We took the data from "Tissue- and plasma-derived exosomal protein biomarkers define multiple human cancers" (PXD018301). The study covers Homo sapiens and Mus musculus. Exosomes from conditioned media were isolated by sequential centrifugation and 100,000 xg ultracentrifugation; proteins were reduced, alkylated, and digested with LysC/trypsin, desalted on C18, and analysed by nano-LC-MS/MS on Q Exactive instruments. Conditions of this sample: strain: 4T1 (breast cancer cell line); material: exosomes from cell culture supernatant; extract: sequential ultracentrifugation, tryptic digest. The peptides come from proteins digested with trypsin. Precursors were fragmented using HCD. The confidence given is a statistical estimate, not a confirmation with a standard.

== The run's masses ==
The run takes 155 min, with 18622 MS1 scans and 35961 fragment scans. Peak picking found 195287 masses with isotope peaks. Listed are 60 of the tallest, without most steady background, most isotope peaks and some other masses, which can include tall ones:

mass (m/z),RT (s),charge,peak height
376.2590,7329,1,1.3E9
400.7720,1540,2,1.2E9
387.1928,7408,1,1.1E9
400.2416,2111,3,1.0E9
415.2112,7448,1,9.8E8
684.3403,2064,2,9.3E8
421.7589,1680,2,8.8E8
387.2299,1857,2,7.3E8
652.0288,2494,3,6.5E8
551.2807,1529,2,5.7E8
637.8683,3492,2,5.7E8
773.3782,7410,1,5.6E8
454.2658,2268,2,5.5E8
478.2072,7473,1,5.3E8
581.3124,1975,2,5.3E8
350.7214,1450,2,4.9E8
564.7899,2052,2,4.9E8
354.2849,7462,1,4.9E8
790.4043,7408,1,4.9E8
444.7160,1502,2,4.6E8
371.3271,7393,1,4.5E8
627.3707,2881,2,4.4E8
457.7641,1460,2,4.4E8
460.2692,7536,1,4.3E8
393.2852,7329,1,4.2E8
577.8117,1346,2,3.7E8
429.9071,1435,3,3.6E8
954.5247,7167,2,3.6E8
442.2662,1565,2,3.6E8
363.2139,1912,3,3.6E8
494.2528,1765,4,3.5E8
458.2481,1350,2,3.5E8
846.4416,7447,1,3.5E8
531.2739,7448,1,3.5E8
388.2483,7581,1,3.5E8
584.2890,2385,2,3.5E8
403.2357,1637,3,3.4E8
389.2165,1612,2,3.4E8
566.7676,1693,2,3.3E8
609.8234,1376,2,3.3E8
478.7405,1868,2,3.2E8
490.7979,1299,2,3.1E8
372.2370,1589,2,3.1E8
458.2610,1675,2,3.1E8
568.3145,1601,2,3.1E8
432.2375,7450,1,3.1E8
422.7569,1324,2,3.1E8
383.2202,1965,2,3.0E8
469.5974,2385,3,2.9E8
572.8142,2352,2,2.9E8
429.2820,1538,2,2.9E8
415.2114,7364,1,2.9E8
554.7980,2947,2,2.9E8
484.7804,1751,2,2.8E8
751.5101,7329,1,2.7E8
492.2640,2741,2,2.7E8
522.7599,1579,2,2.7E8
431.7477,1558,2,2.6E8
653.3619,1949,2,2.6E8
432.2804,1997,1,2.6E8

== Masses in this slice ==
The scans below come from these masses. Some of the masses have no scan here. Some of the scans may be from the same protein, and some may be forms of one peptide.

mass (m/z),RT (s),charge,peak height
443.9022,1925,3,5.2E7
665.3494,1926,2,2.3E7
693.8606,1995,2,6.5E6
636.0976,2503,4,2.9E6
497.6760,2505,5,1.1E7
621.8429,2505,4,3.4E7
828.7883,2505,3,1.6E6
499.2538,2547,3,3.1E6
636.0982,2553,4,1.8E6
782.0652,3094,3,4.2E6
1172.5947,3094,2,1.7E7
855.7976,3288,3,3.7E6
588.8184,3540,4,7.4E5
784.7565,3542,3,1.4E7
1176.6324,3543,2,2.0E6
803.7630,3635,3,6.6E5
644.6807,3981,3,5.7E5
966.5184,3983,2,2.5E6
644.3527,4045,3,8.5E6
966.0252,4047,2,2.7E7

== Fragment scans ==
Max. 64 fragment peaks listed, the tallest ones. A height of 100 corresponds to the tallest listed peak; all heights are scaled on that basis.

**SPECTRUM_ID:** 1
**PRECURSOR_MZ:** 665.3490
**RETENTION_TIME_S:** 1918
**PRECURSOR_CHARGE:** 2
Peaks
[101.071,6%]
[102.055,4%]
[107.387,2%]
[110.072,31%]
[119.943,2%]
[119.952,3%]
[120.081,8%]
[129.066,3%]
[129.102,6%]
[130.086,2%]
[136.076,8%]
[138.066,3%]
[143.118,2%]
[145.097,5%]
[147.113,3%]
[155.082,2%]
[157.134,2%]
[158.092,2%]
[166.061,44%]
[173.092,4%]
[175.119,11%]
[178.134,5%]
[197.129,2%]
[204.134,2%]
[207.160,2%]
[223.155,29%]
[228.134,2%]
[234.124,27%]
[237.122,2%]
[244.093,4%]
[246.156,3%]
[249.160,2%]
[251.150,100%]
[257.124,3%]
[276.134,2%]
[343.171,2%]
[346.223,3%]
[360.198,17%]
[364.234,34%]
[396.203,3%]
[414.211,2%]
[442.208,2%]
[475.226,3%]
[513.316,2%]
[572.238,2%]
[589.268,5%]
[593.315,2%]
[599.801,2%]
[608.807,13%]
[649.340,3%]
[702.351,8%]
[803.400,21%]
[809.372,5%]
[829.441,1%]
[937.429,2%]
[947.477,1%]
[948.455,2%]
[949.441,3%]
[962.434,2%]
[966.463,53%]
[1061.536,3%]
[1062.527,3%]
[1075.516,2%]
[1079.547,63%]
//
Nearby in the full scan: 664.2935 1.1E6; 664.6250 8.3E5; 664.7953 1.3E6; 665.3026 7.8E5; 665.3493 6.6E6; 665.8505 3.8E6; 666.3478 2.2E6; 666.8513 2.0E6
Rank 1: IHLYTLNDNAR
ID confidence: 99%
Protein: Fibronectin (Fn1, P11276)
Annotated peaks: b2 at 251.150; y9 at 1079.547; y8 at 966.463; b3 at 364.234; H immonium at 110.072; a2 at 223.155; y7 at 803.400; y3 at 360.198; y10++ at 608.807; y1 at 175.119; Y immonium at 136.076; y6 at 702.351; y5 at 589.268; y2 at 246.156; y9-NH3 at 1062.527; b3-H2O at 346.223; y8-NH3 at 949.441; y9-H2O at 1061.536; y4 at 475.226; y10-H2O++ at 599.801; y8-H2O at 948.455; int. HLY at 414.211; y3-NH3 at 343.171; y1-NH3 at 158.092; y5-NH3 at 572.238; int. LN at 228.134

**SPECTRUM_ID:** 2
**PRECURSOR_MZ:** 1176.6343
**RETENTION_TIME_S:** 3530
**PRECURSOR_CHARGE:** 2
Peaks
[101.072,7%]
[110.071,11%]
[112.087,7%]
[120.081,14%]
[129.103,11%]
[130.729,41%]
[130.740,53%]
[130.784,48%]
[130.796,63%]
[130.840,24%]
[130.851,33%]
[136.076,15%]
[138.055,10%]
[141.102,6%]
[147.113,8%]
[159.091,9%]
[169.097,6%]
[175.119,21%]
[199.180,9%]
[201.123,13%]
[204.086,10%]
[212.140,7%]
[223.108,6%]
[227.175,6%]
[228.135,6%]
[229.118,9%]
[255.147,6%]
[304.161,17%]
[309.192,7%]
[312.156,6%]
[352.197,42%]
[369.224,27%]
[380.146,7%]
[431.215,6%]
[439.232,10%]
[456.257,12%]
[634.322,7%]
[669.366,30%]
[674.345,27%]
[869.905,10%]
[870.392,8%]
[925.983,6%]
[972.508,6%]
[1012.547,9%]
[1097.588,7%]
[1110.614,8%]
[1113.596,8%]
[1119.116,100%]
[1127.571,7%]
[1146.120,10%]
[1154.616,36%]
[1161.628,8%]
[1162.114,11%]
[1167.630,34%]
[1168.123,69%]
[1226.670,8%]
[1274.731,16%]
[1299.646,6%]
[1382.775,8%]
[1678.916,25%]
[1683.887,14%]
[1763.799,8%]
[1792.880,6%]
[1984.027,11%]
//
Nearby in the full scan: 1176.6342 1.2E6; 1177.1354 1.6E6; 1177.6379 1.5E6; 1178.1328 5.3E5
Rank 1: DTLTSRPAQGVITTLENVSPPR
ID confidence: 99%
Protein: Fibronectin (Fn1, P11276)
Annotated peaks: y21++ at 1119.116; p-NH3++ at 1168.123; y3-NH3 at 352.197; p-H2O++ at 1167.630; y6 at 669.366; y3 at 369.224; b6 at 674.345; y16 at 1678.916; y1 at 175.119; b16 at 1683.887; y4 at 456.257; b19 at 1984.027; y4-NH3 at 439.232; y9 at 1012.547; y10 at 1113.596; y13 at 1382.775; y11 at 1226.670; y21-NH3++ at 1110.614; Q immonium at 101.072; R-NH3 immonium at 112.087; y2-NH3 at 255.147; int. PA at 169.097; b3-H2O at 312.156; int. PA-CO at 141.102; b4 at 431.215

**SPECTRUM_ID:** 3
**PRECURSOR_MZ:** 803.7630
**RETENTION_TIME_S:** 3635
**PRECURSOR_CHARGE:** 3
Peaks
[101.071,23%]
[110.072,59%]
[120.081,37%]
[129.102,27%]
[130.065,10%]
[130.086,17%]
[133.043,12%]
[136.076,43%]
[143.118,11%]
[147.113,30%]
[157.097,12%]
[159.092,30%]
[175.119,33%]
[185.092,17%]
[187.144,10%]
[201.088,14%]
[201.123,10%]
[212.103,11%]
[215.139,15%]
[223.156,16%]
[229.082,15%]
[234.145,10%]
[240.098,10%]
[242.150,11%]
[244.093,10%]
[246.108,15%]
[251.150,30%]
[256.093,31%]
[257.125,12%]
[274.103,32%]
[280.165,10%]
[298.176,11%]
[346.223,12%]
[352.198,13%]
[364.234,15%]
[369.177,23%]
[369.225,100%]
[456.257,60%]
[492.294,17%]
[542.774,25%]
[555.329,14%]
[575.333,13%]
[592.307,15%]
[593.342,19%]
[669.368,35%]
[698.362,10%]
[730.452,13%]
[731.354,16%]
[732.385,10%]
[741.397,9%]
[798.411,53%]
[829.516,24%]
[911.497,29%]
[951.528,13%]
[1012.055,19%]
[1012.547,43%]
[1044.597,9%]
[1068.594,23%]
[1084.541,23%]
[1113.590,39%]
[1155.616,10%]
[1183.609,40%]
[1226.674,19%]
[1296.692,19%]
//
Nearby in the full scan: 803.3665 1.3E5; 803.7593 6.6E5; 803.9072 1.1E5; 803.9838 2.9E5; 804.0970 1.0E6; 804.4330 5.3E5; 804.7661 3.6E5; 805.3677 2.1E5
Rank 1: (+57.02)-DTLTSRPAQGVITTLENVSPPR
ID confidence: 45%
Other candidates: D(+57.02)TLTSRPAQGVITTLENVSPPR, probability 25%; other, probability 30%
Too few site-determining ions to place the modification firmly.
Protein: Fibronectin (Fn1, P11276), if the peptide is right
Annotated peaks for the first candidate: y3 at 369.225; y4 at 456.257; y7 at 798.411; y9 at 1012.547; b11 at 1183.609; y10 at 1113.590; y6 at 669.368; y1 at 175.119; b2 at 274.103; b2-H2O at 256.093; y8 at 911.497; int. GV-CO at 129.102; b10++ at 542.774; b10 at 1084.541; y20++ at 1068.594; Q immonium at 101.071; b3-H2O at 369.177; y11 at 1226.674; y19++ at 1012.055; b12 at 1296.692; int. SP at 185.092; b11++ at 592.307; a2 at 246.108; int. TL at 215.139; y5 at 555.329; y3-NH3 at 352.198; int. AQG at 257.125; int. GV at 157.097; a11 at 1155.616; int. TL-CO at 187.144; int. EN at 244.093

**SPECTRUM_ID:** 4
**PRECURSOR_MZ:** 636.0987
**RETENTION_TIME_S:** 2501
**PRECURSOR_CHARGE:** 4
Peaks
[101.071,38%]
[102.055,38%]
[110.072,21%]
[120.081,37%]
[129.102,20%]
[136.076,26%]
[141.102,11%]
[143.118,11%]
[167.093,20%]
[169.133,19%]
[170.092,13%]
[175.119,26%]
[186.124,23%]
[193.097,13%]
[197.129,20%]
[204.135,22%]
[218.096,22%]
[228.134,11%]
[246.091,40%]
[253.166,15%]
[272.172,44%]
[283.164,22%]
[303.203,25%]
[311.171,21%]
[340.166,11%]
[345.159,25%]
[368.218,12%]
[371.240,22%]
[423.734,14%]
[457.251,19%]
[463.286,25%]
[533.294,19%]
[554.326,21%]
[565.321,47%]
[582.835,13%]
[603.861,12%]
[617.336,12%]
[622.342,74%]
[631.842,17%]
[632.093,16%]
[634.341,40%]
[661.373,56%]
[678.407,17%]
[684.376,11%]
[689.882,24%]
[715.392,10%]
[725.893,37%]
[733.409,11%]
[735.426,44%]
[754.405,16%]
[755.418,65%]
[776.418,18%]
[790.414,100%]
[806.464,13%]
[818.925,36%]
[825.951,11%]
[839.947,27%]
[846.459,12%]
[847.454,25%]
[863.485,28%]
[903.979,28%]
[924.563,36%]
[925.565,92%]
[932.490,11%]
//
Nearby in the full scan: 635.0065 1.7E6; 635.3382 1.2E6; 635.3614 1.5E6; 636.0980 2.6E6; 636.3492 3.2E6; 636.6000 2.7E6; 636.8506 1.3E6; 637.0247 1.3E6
Rank 1: LRPRPYLPNVDEEVQIGH(+57.02)VPR
ID confidence: 90%
Protein: Fibronectin (Fn1, P11276)
Annotated peaks: b13++ at 790.414; y5 at 622.342; b11++ at 661.373; y4 at 565.321; y2 at 272.172; y6 at 735.426; Q immonium at 101.071; E immonium at 102.055; b12++ at 725.893; y7 at 863.485; b15++ at 903.979; b14++ at 839.947; Y immonium at 136.076; y1 at 175.119; y3++ at 186.124; y3 at 371.240; y4++ at 283.164; int. PNV at 311.171; H immonium at 110.072; b9++ at 554.326; int. VP at 197.129; int. VP-CO at 169.133; p-NH3++++ at 631.842; p-NH3++++ 13C at 632.093; b2-NH3 at 253.166; y7-NH3++ at 423.734; y6++ at 368.218; y7-NH3 at 846.459; b10++ at 603.861; int. VQ at 228.134; int. PYLPNV at 684.376

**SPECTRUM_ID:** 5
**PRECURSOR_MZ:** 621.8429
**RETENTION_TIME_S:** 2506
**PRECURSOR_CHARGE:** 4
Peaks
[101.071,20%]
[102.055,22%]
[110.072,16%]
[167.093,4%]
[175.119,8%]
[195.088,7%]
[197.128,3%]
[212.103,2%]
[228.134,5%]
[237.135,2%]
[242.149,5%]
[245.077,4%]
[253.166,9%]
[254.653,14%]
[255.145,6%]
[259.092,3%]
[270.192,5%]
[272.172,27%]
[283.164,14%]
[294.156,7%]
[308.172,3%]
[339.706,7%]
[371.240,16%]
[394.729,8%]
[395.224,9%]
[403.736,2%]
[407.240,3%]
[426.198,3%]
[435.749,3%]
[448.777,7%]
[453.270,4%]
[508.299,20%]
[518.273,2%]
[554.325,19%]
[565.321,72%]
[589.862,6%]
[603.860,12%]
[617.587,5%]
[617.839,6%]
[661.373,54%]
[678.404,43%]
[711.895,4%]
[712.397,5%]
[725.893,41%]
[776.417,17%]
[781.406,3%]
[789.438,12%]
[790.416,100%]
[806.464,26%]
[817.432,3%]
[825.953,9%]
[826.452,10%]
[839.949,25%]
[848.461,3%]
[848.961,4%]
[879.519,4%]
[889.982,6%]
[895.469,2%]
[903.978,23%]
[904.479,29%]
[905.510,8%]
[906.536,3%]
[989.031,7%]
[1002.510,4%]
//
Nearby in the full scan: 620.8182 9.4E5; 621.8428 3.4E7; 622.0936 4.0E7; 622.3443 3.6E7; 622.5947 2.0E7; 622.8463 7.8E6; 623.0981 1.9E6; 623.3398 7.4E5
Against scan 4, the neutral mass is about 57.02 Da lighter. Recurring here: that scan's b11++, b12++, b13++, b14++, b15++, y1, y2 and y3. Shifted by that mass, divided by the ion's charge: that scan's y4 to 508.299, y4++ to 254.653, y5 to 565.321, y6 to 678.404, y6++ to 339.706.
Rank 1: LRPRPYLPNVDEEVQIGHVPR
ID confidence: 99%
Protein: Fibronectin (Fn1, P11276)
Annotated peaks: b13++ at 790.416; y5 at 565.321; b11++ at 661.373; y6 at 678.404; b12++ at 725.893; b15++ 13C at 904.479; y2 at 272.172; y7 at 806.464; b14++ at 839.949; b15++ at 903.978; E immonium at 102.055; y4 at 508.299; Q immonium at 101.071; b9++ at 554.325; y3 at 371.240; H immonium at 110.072; y5++ at 283.164; y4++ at 254.653; b10++ at 603.860; y7-NH3 at 789.438; y7-NH3++ at 395.224; b2-NH3 at 253.166; y1 at 175.119; b17++ at 989.031; y6++ at 339.706; int. GHV at 294.156; int. GH at 195.088; b7++ at 448.777; p-NH3++++ 13C at 617.839; y2-NH3 at 255.145; int. VQ at 228.134; p-NH3++++ at 617.587; b2 at 270.192; int. QI at 242.149; y8++ at 453.270; int. DE at 245.077; b7-NH3 at 879.519; int. GH-CO at 167.093; int. IGH at 308.172; int. EE at 259.092; int. VP at 197.128; b13-H2O++ at 781.406; int. PNVD at 426.198; int. IGHV at 407.240; y7++ at 403.736; int. PN at 212.103; int. HV at 237.135; b15-NH3++ at 895.469

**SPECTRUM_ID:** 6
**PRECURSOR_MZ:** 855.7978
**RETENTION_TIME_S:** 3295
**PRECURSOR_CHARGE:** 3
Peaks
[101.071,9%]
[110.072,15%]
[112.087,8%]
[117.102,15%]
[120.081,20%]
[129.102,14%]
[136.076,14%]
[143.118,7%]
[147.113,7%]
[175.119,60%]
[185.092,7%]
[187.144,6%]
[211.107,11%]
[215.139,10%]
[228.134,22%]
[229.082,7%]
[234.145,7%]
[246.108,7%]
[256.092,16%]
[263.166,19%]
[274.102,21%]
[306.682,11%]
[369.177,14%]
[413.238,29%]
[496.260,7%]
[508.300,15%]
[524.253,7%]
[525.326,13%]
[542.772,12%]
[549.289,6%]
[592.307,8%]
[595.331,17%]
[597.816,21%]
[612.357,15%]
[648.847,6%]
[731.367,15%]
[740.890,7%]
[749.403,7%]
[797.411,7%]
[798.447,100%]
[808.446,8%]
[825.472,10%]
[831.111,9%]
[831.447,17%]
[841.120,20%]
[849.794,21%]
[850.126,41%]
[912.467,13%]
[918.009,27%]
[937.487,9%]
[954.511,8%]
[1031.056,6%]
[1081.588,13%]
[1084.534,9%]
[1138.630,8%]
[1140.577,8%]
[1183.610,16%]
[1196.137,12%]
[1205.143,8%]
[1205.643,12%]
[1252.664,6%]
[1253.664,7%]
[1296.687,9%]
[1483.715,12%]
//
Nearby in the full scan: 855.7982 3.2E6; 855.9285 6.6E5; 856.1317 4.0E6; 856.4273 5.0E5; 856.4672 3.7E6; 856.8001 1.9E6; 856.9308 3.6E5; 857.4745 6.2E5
Rank 1: (+57.02)-DTLTSRPAQGVITTLENVSPPRR
ID confidence: 20%
Other candidates: D(+57.02)TLTSRPAQGVITTLENVSPPRR, probability 20%; other, probability 60%
Too few site-determining ions to place the modification firmly.
Protein: Fibronectin (Fn1, P11276), if the peptide is right
Annotated peaks for the first candidate: y22+++ at 798.447; y1 at 175.119; p-NH3+++ at 850.126; y7++ at 413.238; y17++ at 918.009; b2 at 274.102; p-H2O+++ at 849.794; y4++ at 263.166; y5-NH3 at 595.331; b2-H2O at 256.092; b11 at 1183.610; y5 at 612.357; b6 at 731.367; y4-NH3 at 508.300; b3-H2O at 369.177; y4 at 525.326; y20-NH3++ at 1081.588; b22++ at 1196.137; b10++ at 542.772; y5++ at 306.682; y7 at 825.472; int. TL at 215.139; Q immonium at 101.071; b10 at 1084.534; b12 at 1296.687; y8-NH3 at 937.487; R-NH3 immonium at 112.087; b11++ at 592.307; y7-NH3 at 808.446; y8 at 954.511; a2 at 246.108; y11-NH3 13C at 1253.664; b14-H2O++ at 740.890; int. SP at 185.092; int. TL-CO at 187.144; y11-NH3 at 1252.664; y19-NH3++ at 1031.056; b12++ at 648.847

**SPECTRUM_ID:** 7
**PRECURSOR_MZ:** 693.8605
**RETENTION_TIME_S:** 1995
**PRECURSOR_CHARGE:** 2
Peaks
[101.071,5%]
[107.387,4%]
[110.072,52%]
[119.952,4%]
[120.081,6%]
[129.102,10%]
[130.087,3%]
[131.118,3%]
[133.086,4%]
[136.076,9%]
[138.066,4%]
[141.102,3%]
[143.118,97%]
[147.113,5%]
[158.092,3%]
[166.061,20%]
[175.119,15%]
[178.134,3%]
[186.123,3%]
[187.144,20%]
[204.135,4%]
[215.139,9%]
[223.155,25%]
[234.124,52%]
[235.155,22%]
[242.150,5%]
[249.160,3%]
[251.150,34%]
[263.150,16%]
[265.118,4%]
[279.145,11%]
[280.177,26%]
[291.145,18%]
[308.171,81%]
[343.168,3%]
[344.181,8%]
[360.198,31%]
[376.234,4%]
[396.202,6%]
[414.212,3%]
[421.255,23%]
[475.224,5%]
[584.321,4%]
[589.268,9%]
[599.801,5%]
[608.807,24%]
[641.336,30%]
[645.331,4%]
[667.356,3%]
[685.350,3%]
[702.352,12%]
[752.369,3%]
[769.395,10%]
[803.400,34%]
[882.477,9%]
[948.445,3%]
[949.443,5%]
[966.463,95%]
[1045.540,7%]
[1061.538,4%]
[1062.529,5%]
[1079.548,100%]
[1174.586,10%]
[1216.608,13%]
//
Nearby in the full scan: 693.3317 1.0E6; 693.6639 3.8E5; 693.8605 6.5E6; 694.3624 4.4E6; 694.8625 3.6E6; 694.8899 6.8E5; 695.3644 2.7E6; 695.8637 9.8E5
Compared with scan 1, this peptide measures about 57.02 Da heavier. The peaks in common include that scan's y3, y4, y5, y6, y7, y8, y9 and y10++. Shifted by that mass: scan 1's b2 to 308.171, b3 to 421.255.
Rank 1: (+57.02)-IHLYTLNDNAR
ID confidence: 80%
Other candidates: other, probability 20%
Protein: Fibronectin (Fn1, P11276), if the peptide is right
Annotated peaks: y9 at 1079.548; a1 at 143.118; y8 at 966.463; b2 at 308.171; H immonium at 110.072; y7 at 803.400; int. HL at 251.150; y3 at 360.198; a2 at 280.177; int. HL-CO at 223.155; y10++ at 608.807; b3 at 421.255; int. TL-CO at 187.144; y1 at 175.119; y10 at 1216.608; y6 at 702.352; Y immonium at 136.076; int. TL at 215.139; y5 at 589.268; y9-NH3 at 1062.529; y10-H2O++ at 599.801; y8-NH3 at 949.443; y4 at 475.224; int. YT at 265.118; b4 at 584.321; y9-H2O at 1061.538; p-NH3++ at 685.350; int. HLY at 414.212; y8-H2O at 948.445; y1-NH3 at 158.092; y3-NH3 at 343.168; b5-H2O at 667.356

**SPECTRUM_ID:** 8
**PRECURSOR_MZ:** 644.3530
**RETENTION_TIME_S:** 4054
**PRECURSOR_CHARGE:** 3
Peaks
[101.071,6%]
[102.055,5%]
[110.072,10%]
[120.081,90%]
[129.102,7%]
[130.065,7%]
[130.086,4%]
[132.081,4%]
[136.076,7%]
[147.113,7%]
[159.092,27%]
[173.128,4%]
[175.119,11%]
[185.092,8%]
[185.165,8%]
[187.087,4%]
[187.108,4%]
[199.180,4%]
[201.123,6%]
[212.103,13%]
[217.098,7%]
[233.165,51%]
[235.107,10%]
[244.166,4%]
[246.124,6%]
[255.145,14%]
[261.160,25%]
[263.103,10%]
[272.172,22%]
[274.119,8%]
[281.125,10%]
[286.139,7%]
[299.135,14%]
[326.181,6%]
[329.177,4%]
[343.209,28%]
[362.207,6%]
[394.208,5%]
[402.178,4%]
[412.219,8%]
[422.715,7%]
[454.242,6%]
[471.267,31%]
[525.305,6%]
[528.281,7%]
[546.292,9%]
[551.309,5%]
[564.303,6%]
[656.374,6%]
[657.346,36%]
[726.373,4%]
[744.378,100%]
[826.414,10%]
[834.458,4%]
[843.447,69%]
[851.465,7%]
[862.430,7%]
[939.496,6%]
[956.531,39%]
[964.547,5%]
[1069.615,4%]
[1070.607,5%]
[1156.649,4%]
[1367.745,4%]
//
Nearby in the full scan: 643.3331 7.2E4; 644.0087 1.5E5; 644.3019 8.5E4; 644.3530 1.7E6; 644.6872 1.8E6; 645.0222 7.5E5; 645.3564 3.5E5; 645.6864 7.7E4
Rank 1: FLTTTPNSLLVSWQAPR
ID confidence: 99%
Protein: Fibronectin (Fn1, P11276)
Annotated peaks: y6 at 744.378; F immonium at 120.081; y7 at 843.447; a2 at 233.165; y8 at 956.531; y5 at 657.346; y4 at 471.267; y3 at 343.209; W immonium at 159.092; b2 at 261.160; y2 at 272.172; y2-NH3 at 255.145; int. PNS at 299.135; int. PN at 212.103; y1 at 175.119; int. PNS-H2O at 281.125; y7-NH3 at 826.414; b5-H2O at 546.292; int. SW at 274.119; int. PNSL at 412.219; b8 at 862.430; Q immonium at 101.071; int. SW-CO at 246.124; y8-NH3 at 939.496; b3 at 362.207; int. SL at 201.123; int. PNSLL at 525.305; b5 at 564.303; y4-NH3 at 454.242; y3-NH3 at 326.181; y6-H2O at 726.373; y12 at 1367.745; int. SWQ at 402.178; y5++ at 329.177; int. VS at 187.108; y9 at 1069.615; int. SL-CO at 173.128; y10 at 1156.649

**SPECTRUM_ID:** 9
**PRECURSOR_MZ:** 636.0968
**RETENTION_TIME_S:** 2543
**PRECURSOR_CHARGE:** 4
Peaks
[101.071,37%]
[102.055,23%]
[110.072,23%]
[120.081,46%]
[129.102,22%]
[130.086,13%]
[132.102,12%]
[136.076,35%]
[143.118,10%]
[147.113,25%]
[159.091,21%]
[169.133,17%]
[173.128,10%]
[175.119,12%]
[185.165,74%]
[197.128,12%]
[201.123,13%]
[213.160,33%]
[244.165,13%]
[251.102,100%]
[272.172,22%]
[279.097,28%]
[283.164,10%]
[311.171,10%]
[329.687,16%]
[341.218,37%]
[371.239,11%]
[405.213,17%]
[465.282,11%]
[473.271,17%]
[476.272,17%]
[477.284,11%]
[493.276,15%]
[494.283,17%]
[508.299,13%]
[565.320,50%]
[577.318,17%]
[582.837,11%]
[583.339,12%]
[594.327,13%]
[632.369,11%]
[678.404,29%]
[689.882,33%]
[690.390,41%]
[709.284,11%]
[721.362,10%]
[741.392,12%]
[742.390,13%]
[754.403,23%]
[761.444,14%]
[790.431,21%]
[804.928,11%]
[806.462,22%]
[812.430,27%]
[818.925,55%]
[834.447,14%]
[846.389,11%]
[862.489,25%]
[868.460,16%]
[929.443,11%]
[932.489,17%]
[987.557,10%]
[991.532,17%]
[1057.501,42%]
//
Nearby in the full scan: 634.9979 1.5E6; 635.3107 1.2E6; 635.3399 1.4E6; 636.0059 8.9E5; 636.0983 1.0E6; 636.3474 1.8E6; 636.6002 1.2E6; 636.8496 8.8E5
Rank 1: (+57.02)-LRPRPYLPNVDEEVQIGHVPR
ID confidence: 35%
Other candidates: other, probability 65%
Protein: Fibronectin (Fn1, P11276), if the peptide is right
Annotated peaks: b13++ at 818.925; y5 at 565.320; b11++ 13C at 690.390; int. VQI at 341.218; Q immonium at 101.071; Y immonium at 136.076; b11++ at 689.882; y6 at 678.404; H immonium at 110.072; E immonium at 102.055; b12++ at 754.403; y7 at 806.462; y2 at 272.172; b15++ at 932.489; b14++ at 868.460; y4 at 508.299; y1 at 175.119; b9++ 13C at 583.339; b9++ at 582.837; b7++ at 477.284; b10++ at 632.369; y3 at 371.239; a1 at 143.118; y5++ at 283.164; int. PNV at 311.171

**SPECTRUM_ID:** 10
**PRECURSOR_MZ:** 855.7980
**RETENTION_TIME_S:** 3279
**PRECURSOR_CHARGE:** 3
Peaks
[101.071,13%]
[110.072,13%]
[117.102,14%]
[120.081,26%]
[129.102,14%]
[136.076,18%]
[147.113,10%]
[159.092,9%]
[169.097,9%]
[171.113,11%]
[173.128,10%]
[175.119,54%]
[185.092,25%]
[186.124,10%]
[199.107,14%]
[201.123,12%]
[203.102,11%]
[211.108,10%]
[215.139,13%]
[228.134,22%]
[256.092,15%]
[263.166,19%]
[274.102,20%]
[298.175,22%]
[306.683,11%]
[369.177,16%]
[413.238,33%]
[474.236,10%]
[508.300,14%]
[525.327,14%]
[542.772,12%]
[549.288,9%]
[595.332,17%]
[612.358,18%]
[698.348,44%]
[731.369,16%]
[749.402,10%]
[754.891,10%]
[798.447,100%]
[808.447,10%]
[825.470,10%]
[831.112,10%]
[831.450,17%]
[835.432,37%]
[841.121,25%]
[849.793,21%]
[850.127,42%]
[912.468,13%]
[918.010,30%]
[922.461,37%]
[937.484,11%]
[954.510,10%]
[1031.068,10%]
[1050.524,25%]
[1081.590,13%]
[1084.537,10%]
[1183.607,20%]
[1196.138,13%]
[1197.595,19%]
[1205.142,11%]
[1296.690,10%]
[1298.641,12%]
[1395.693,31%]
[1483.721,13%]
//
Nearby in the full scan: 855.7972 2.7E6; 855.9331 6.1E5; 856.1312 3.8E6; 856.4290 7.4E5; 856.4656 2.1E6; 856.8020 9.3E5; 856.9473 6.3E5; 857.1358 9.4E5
Rank 1: (+57.02)-DTLTSRPAQGVITTLENVSPPRR
ID confidence: 20%
Other candidates: D(+57.02)TLTSRPAQGVITTLENVSPPRR, probability 15%; other, probability 65%
Too few site-determining ions to place the modification firmly.
Protein: Fibronectin (Fn1, P11276), if the peptide is right
Annotated peaks for the first candidate: y22+++ at 798.447; y1 at 175.119; p-NH3+++ at 850.127; y7++ at 413.238; y17++ at 918.010; p-H2O+++ at 849.793; b2 at 274.102; b11 at 1183.607; y4++ at 263.166; y5 at 612.358; y5-NH3 at 595.332; b6 at 731.369; b3-H2O at 369.177; b2-H2O at 256.092; y4-NH3 at 508.300; y4 at 525.327; y20-NH3++ at 1081.590; b22++ at 1196.138; Q immonium at 101.071; b10++ at 542.772; y5++ at 306.683; y8-NH3 at 937.484; y7 at 825.470; b10 at 1084.537; y7-NH3 at 808.447; y8 at 954.510; y19-NH3++ at 1031.068; b12 at 1296.690

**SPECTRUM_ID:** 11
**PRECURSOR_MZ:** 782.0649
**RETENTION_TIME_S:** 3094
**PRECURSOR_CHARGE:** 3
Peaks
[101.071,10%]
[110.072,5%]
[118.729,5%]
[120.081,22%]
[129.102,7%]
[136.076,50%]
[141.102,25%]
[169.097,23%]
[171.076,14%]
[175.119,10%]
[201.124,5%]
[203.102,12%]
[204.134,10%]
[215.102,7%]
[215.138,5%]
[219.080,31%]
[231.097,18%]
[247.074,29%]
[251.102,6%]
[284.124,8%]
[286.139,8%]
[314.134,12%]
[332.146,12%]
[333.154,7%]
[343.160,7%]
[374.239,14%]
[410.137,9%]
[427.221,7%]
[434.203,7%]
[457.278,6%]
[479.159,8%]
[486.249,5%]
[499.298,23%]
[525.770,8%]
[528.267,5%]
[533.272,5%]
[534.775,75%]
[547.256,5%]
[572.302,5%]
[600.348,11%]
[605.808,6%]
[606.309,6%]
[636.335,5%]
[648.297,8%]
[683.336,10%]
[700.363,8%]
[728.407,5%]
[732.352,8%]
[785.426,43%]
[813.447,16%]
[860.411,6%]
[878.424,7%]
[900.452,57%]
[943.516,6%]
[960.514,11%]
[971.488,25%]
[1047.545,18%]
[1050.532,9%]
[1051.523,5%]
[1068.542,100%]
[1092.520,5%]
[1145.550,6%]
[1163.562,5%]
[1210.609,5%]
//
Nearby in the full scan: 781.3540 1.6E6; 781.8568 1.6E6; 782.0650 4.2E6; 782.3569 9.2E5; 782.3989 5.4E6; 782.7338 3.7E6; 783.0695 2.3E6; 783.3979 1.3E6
Rank 1: TETITGFQVDAIPAN(+0.98)GQTPVQR
ID confidence: 99%
Protein: Fibronectin (Fn1, P11276)
Annotated peaks: y10 at 1068.542; y10++ at 534.775; y8 at 900.452; y7 at 785.426; int. PA-CO at 141.102; y9 at 971.488; y4 at 499.298; int. PA at 169.097; F immonium at 120.081; b2 at 231.097; a2 at 203.102; b3 at 332.146; b3-H2O at 314.134; y5 at 600.348; y1 at 175.119; Q immonium at 101.071; y10-H2O at 1050.532; y10-H2O++ at 525.770; int. VDA at 286.139; int. PAN(+0.98) at 284.124; b7-H2O at 732.352; b4-H2O at 427.221; b8 at 878.424; int. QVD at 343.160; int. VD at 215.102; int. TGFQ at 434.203; int. GFQ at 333.154; b11-H2O at 1145.550; b8-H2O at 860.411; y10-NH3 at 1051.523; y9++ at 486.249; y6 at 728.407; int. TI at 215.138; b11 at 1163.562; b5-H2O at 528.267; b10 at 1092.520

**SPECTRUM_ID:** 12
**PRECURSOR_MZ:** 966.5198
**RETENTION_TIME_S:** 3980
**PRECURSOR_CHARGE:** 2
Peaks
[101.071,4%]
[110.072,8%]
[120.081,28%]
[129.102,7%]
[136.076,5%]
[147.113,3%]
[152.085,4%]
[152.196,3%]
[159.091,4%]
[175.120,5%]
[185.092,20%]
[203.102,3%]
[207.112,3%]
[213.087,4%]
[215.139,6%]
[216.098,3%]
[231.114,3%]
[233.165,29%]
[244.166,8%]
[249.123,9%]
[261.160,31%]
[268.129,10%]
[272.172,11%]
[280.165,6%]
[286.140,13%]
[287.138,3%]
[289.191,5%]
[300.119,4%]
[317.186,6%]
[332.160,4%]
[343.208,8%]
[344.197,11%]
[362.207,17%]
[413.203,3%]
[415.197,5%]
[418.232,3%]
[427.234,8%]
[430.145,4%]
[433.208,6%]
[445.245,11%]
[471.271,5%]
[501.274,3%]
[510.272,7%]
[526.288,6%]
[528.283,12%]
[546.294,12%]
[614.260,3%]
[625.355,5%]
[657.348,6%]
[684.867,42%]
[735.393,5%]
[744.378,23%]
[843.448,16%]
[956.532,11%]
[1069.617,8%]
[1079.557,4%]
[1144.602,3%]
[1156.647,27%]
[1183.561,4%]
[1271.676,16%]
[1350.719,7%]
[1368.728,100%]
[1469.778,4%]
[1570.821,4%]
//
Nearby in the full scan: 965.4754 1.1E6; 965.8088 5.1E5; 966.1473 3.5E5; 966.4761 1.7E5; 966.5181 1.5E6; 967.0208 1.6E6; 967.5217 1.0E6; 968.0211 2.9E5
Relative to scan 8, the neutral mass is about 0.99 Da heavier. Recurring here: scan 8's y3, y4, y5, y6, y7, y8, y9 and y10. Moved by the same mass: scan 8's y12 to 1368.728.
Rank 1: FLTTTPN(+0.98)SLLVSWQAPR
ID confidence: 99%
Protein: Fibronectin (Fn1, P11276)
Annotated peaks: y12 at 1368.728; y12++ at 684.867; b2 at 261.160; a2 at 233.165; F immonium at 120.081; y10 at 1156.647; y6 at 744.378; int. PN(+0.98)-CO at 185.092; b3 at 362.207; y11 at 1271.676; y7 at 843.448; b5-H2O at 546.294; b3-H2O at 344.197; b4-H2O at 445.245; y8 at 956.532; y2 at 272.172; y9 at 1069.617; y3 at 343.208; y12-H2O at 1350.719; y5 at 657.348; int. LT at 215.139; int. PN(+0.98)SLL at 526.288; y4 at 471.271; int. PN(+0.98)SLLV at 625.355; y1 at 175.120; y13++ at 735.393; int. PN(+0.98)S at 300.119; int. PN(+0.98) at 213.087; y14 at 1570.821; y13 at 1469.778; W immonium at 159.091; Q immonium at 101.071; int. TT at 203.102; int. PN(+0.98)SL at 413.203

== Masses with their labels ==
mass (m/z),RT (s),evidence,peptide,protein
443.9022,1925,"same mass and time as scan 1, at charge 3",IHLYTLNDNAR,Fn1
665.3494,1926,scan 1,IHLYTLNDNAR,Fn1
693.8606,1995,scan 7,(+57.02)-IHLYTLNDNAR (uncertain),"Fn1, if the peptide is right"
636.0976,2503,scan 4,LRPRPYLPNVDEEVQIGH(+57.02)VPR,Fn1
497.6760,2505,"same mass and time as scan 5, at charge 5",LRPRPYLPNVDEEVQIGHVPR,Fn1
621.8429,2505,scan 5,LRPRPYLPNVDEEVQIGHVPR,Fn1
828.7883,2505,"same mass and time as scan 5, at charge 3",LRPRPYLPNVDEEVQIGHVPR,Fn1
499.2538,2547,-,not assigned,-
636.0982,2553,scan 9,(+57.02)-LRPRPYLPNVDEEVQIGHVPR (only a guess),"Fn1, if the peptide is right"
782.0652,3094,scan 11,TETITGFQVDAIPAN(+0.98)GQTPVQR,Fn1
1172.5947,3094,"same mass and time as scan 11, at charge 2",TETITGFQVDAIPAN(+0.98)GQTPVQR,Fn1
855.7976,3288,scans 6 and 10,(+57.02)-DTLTSRPAQGVITTLENVSPPRR (only a guess),"Fn1, if the peptide is right"
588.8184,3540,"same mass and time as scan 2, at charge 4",DTLTSRPAQGVITTLENVSPPR,Fn1
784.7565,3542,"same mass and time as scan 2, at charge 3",DTLTSRPAQGVITTLENVSPPR,Fn1
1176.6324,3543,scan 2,DTLTSRPAQGVITTLENVSPPR,Fn1
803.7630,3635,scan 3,(+57.02)-DTLTSRPAQGVITTLENVSPPR (only a guess),"Fn1, if the peptide is right"
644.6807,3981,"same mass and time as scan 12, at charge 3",FLTTTPN(+0.98)SLLVSWQAPR,Fn1
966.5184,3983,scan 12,FLTTTPN(+0.98)SLLVSWQAPR,Fn1
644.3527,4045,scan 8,FLTTTPNSLLVSWQAPR,Fn1
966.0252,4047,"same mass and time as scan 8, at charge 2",FLTTTPNSLLVSWQAPR,Fn1

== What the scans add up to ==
- Scans 1, 2, 4, 5, 8, 11 and 12: 5 peptides of Fibronectin (Fn1, P11276). These scans cover residues 1887-1908, 1928-1949, 1971-1981, 2001-2017 and 2161-2181 of its 2477 residues. Scans 3, 6, 7, 9 and 10 may belong here too.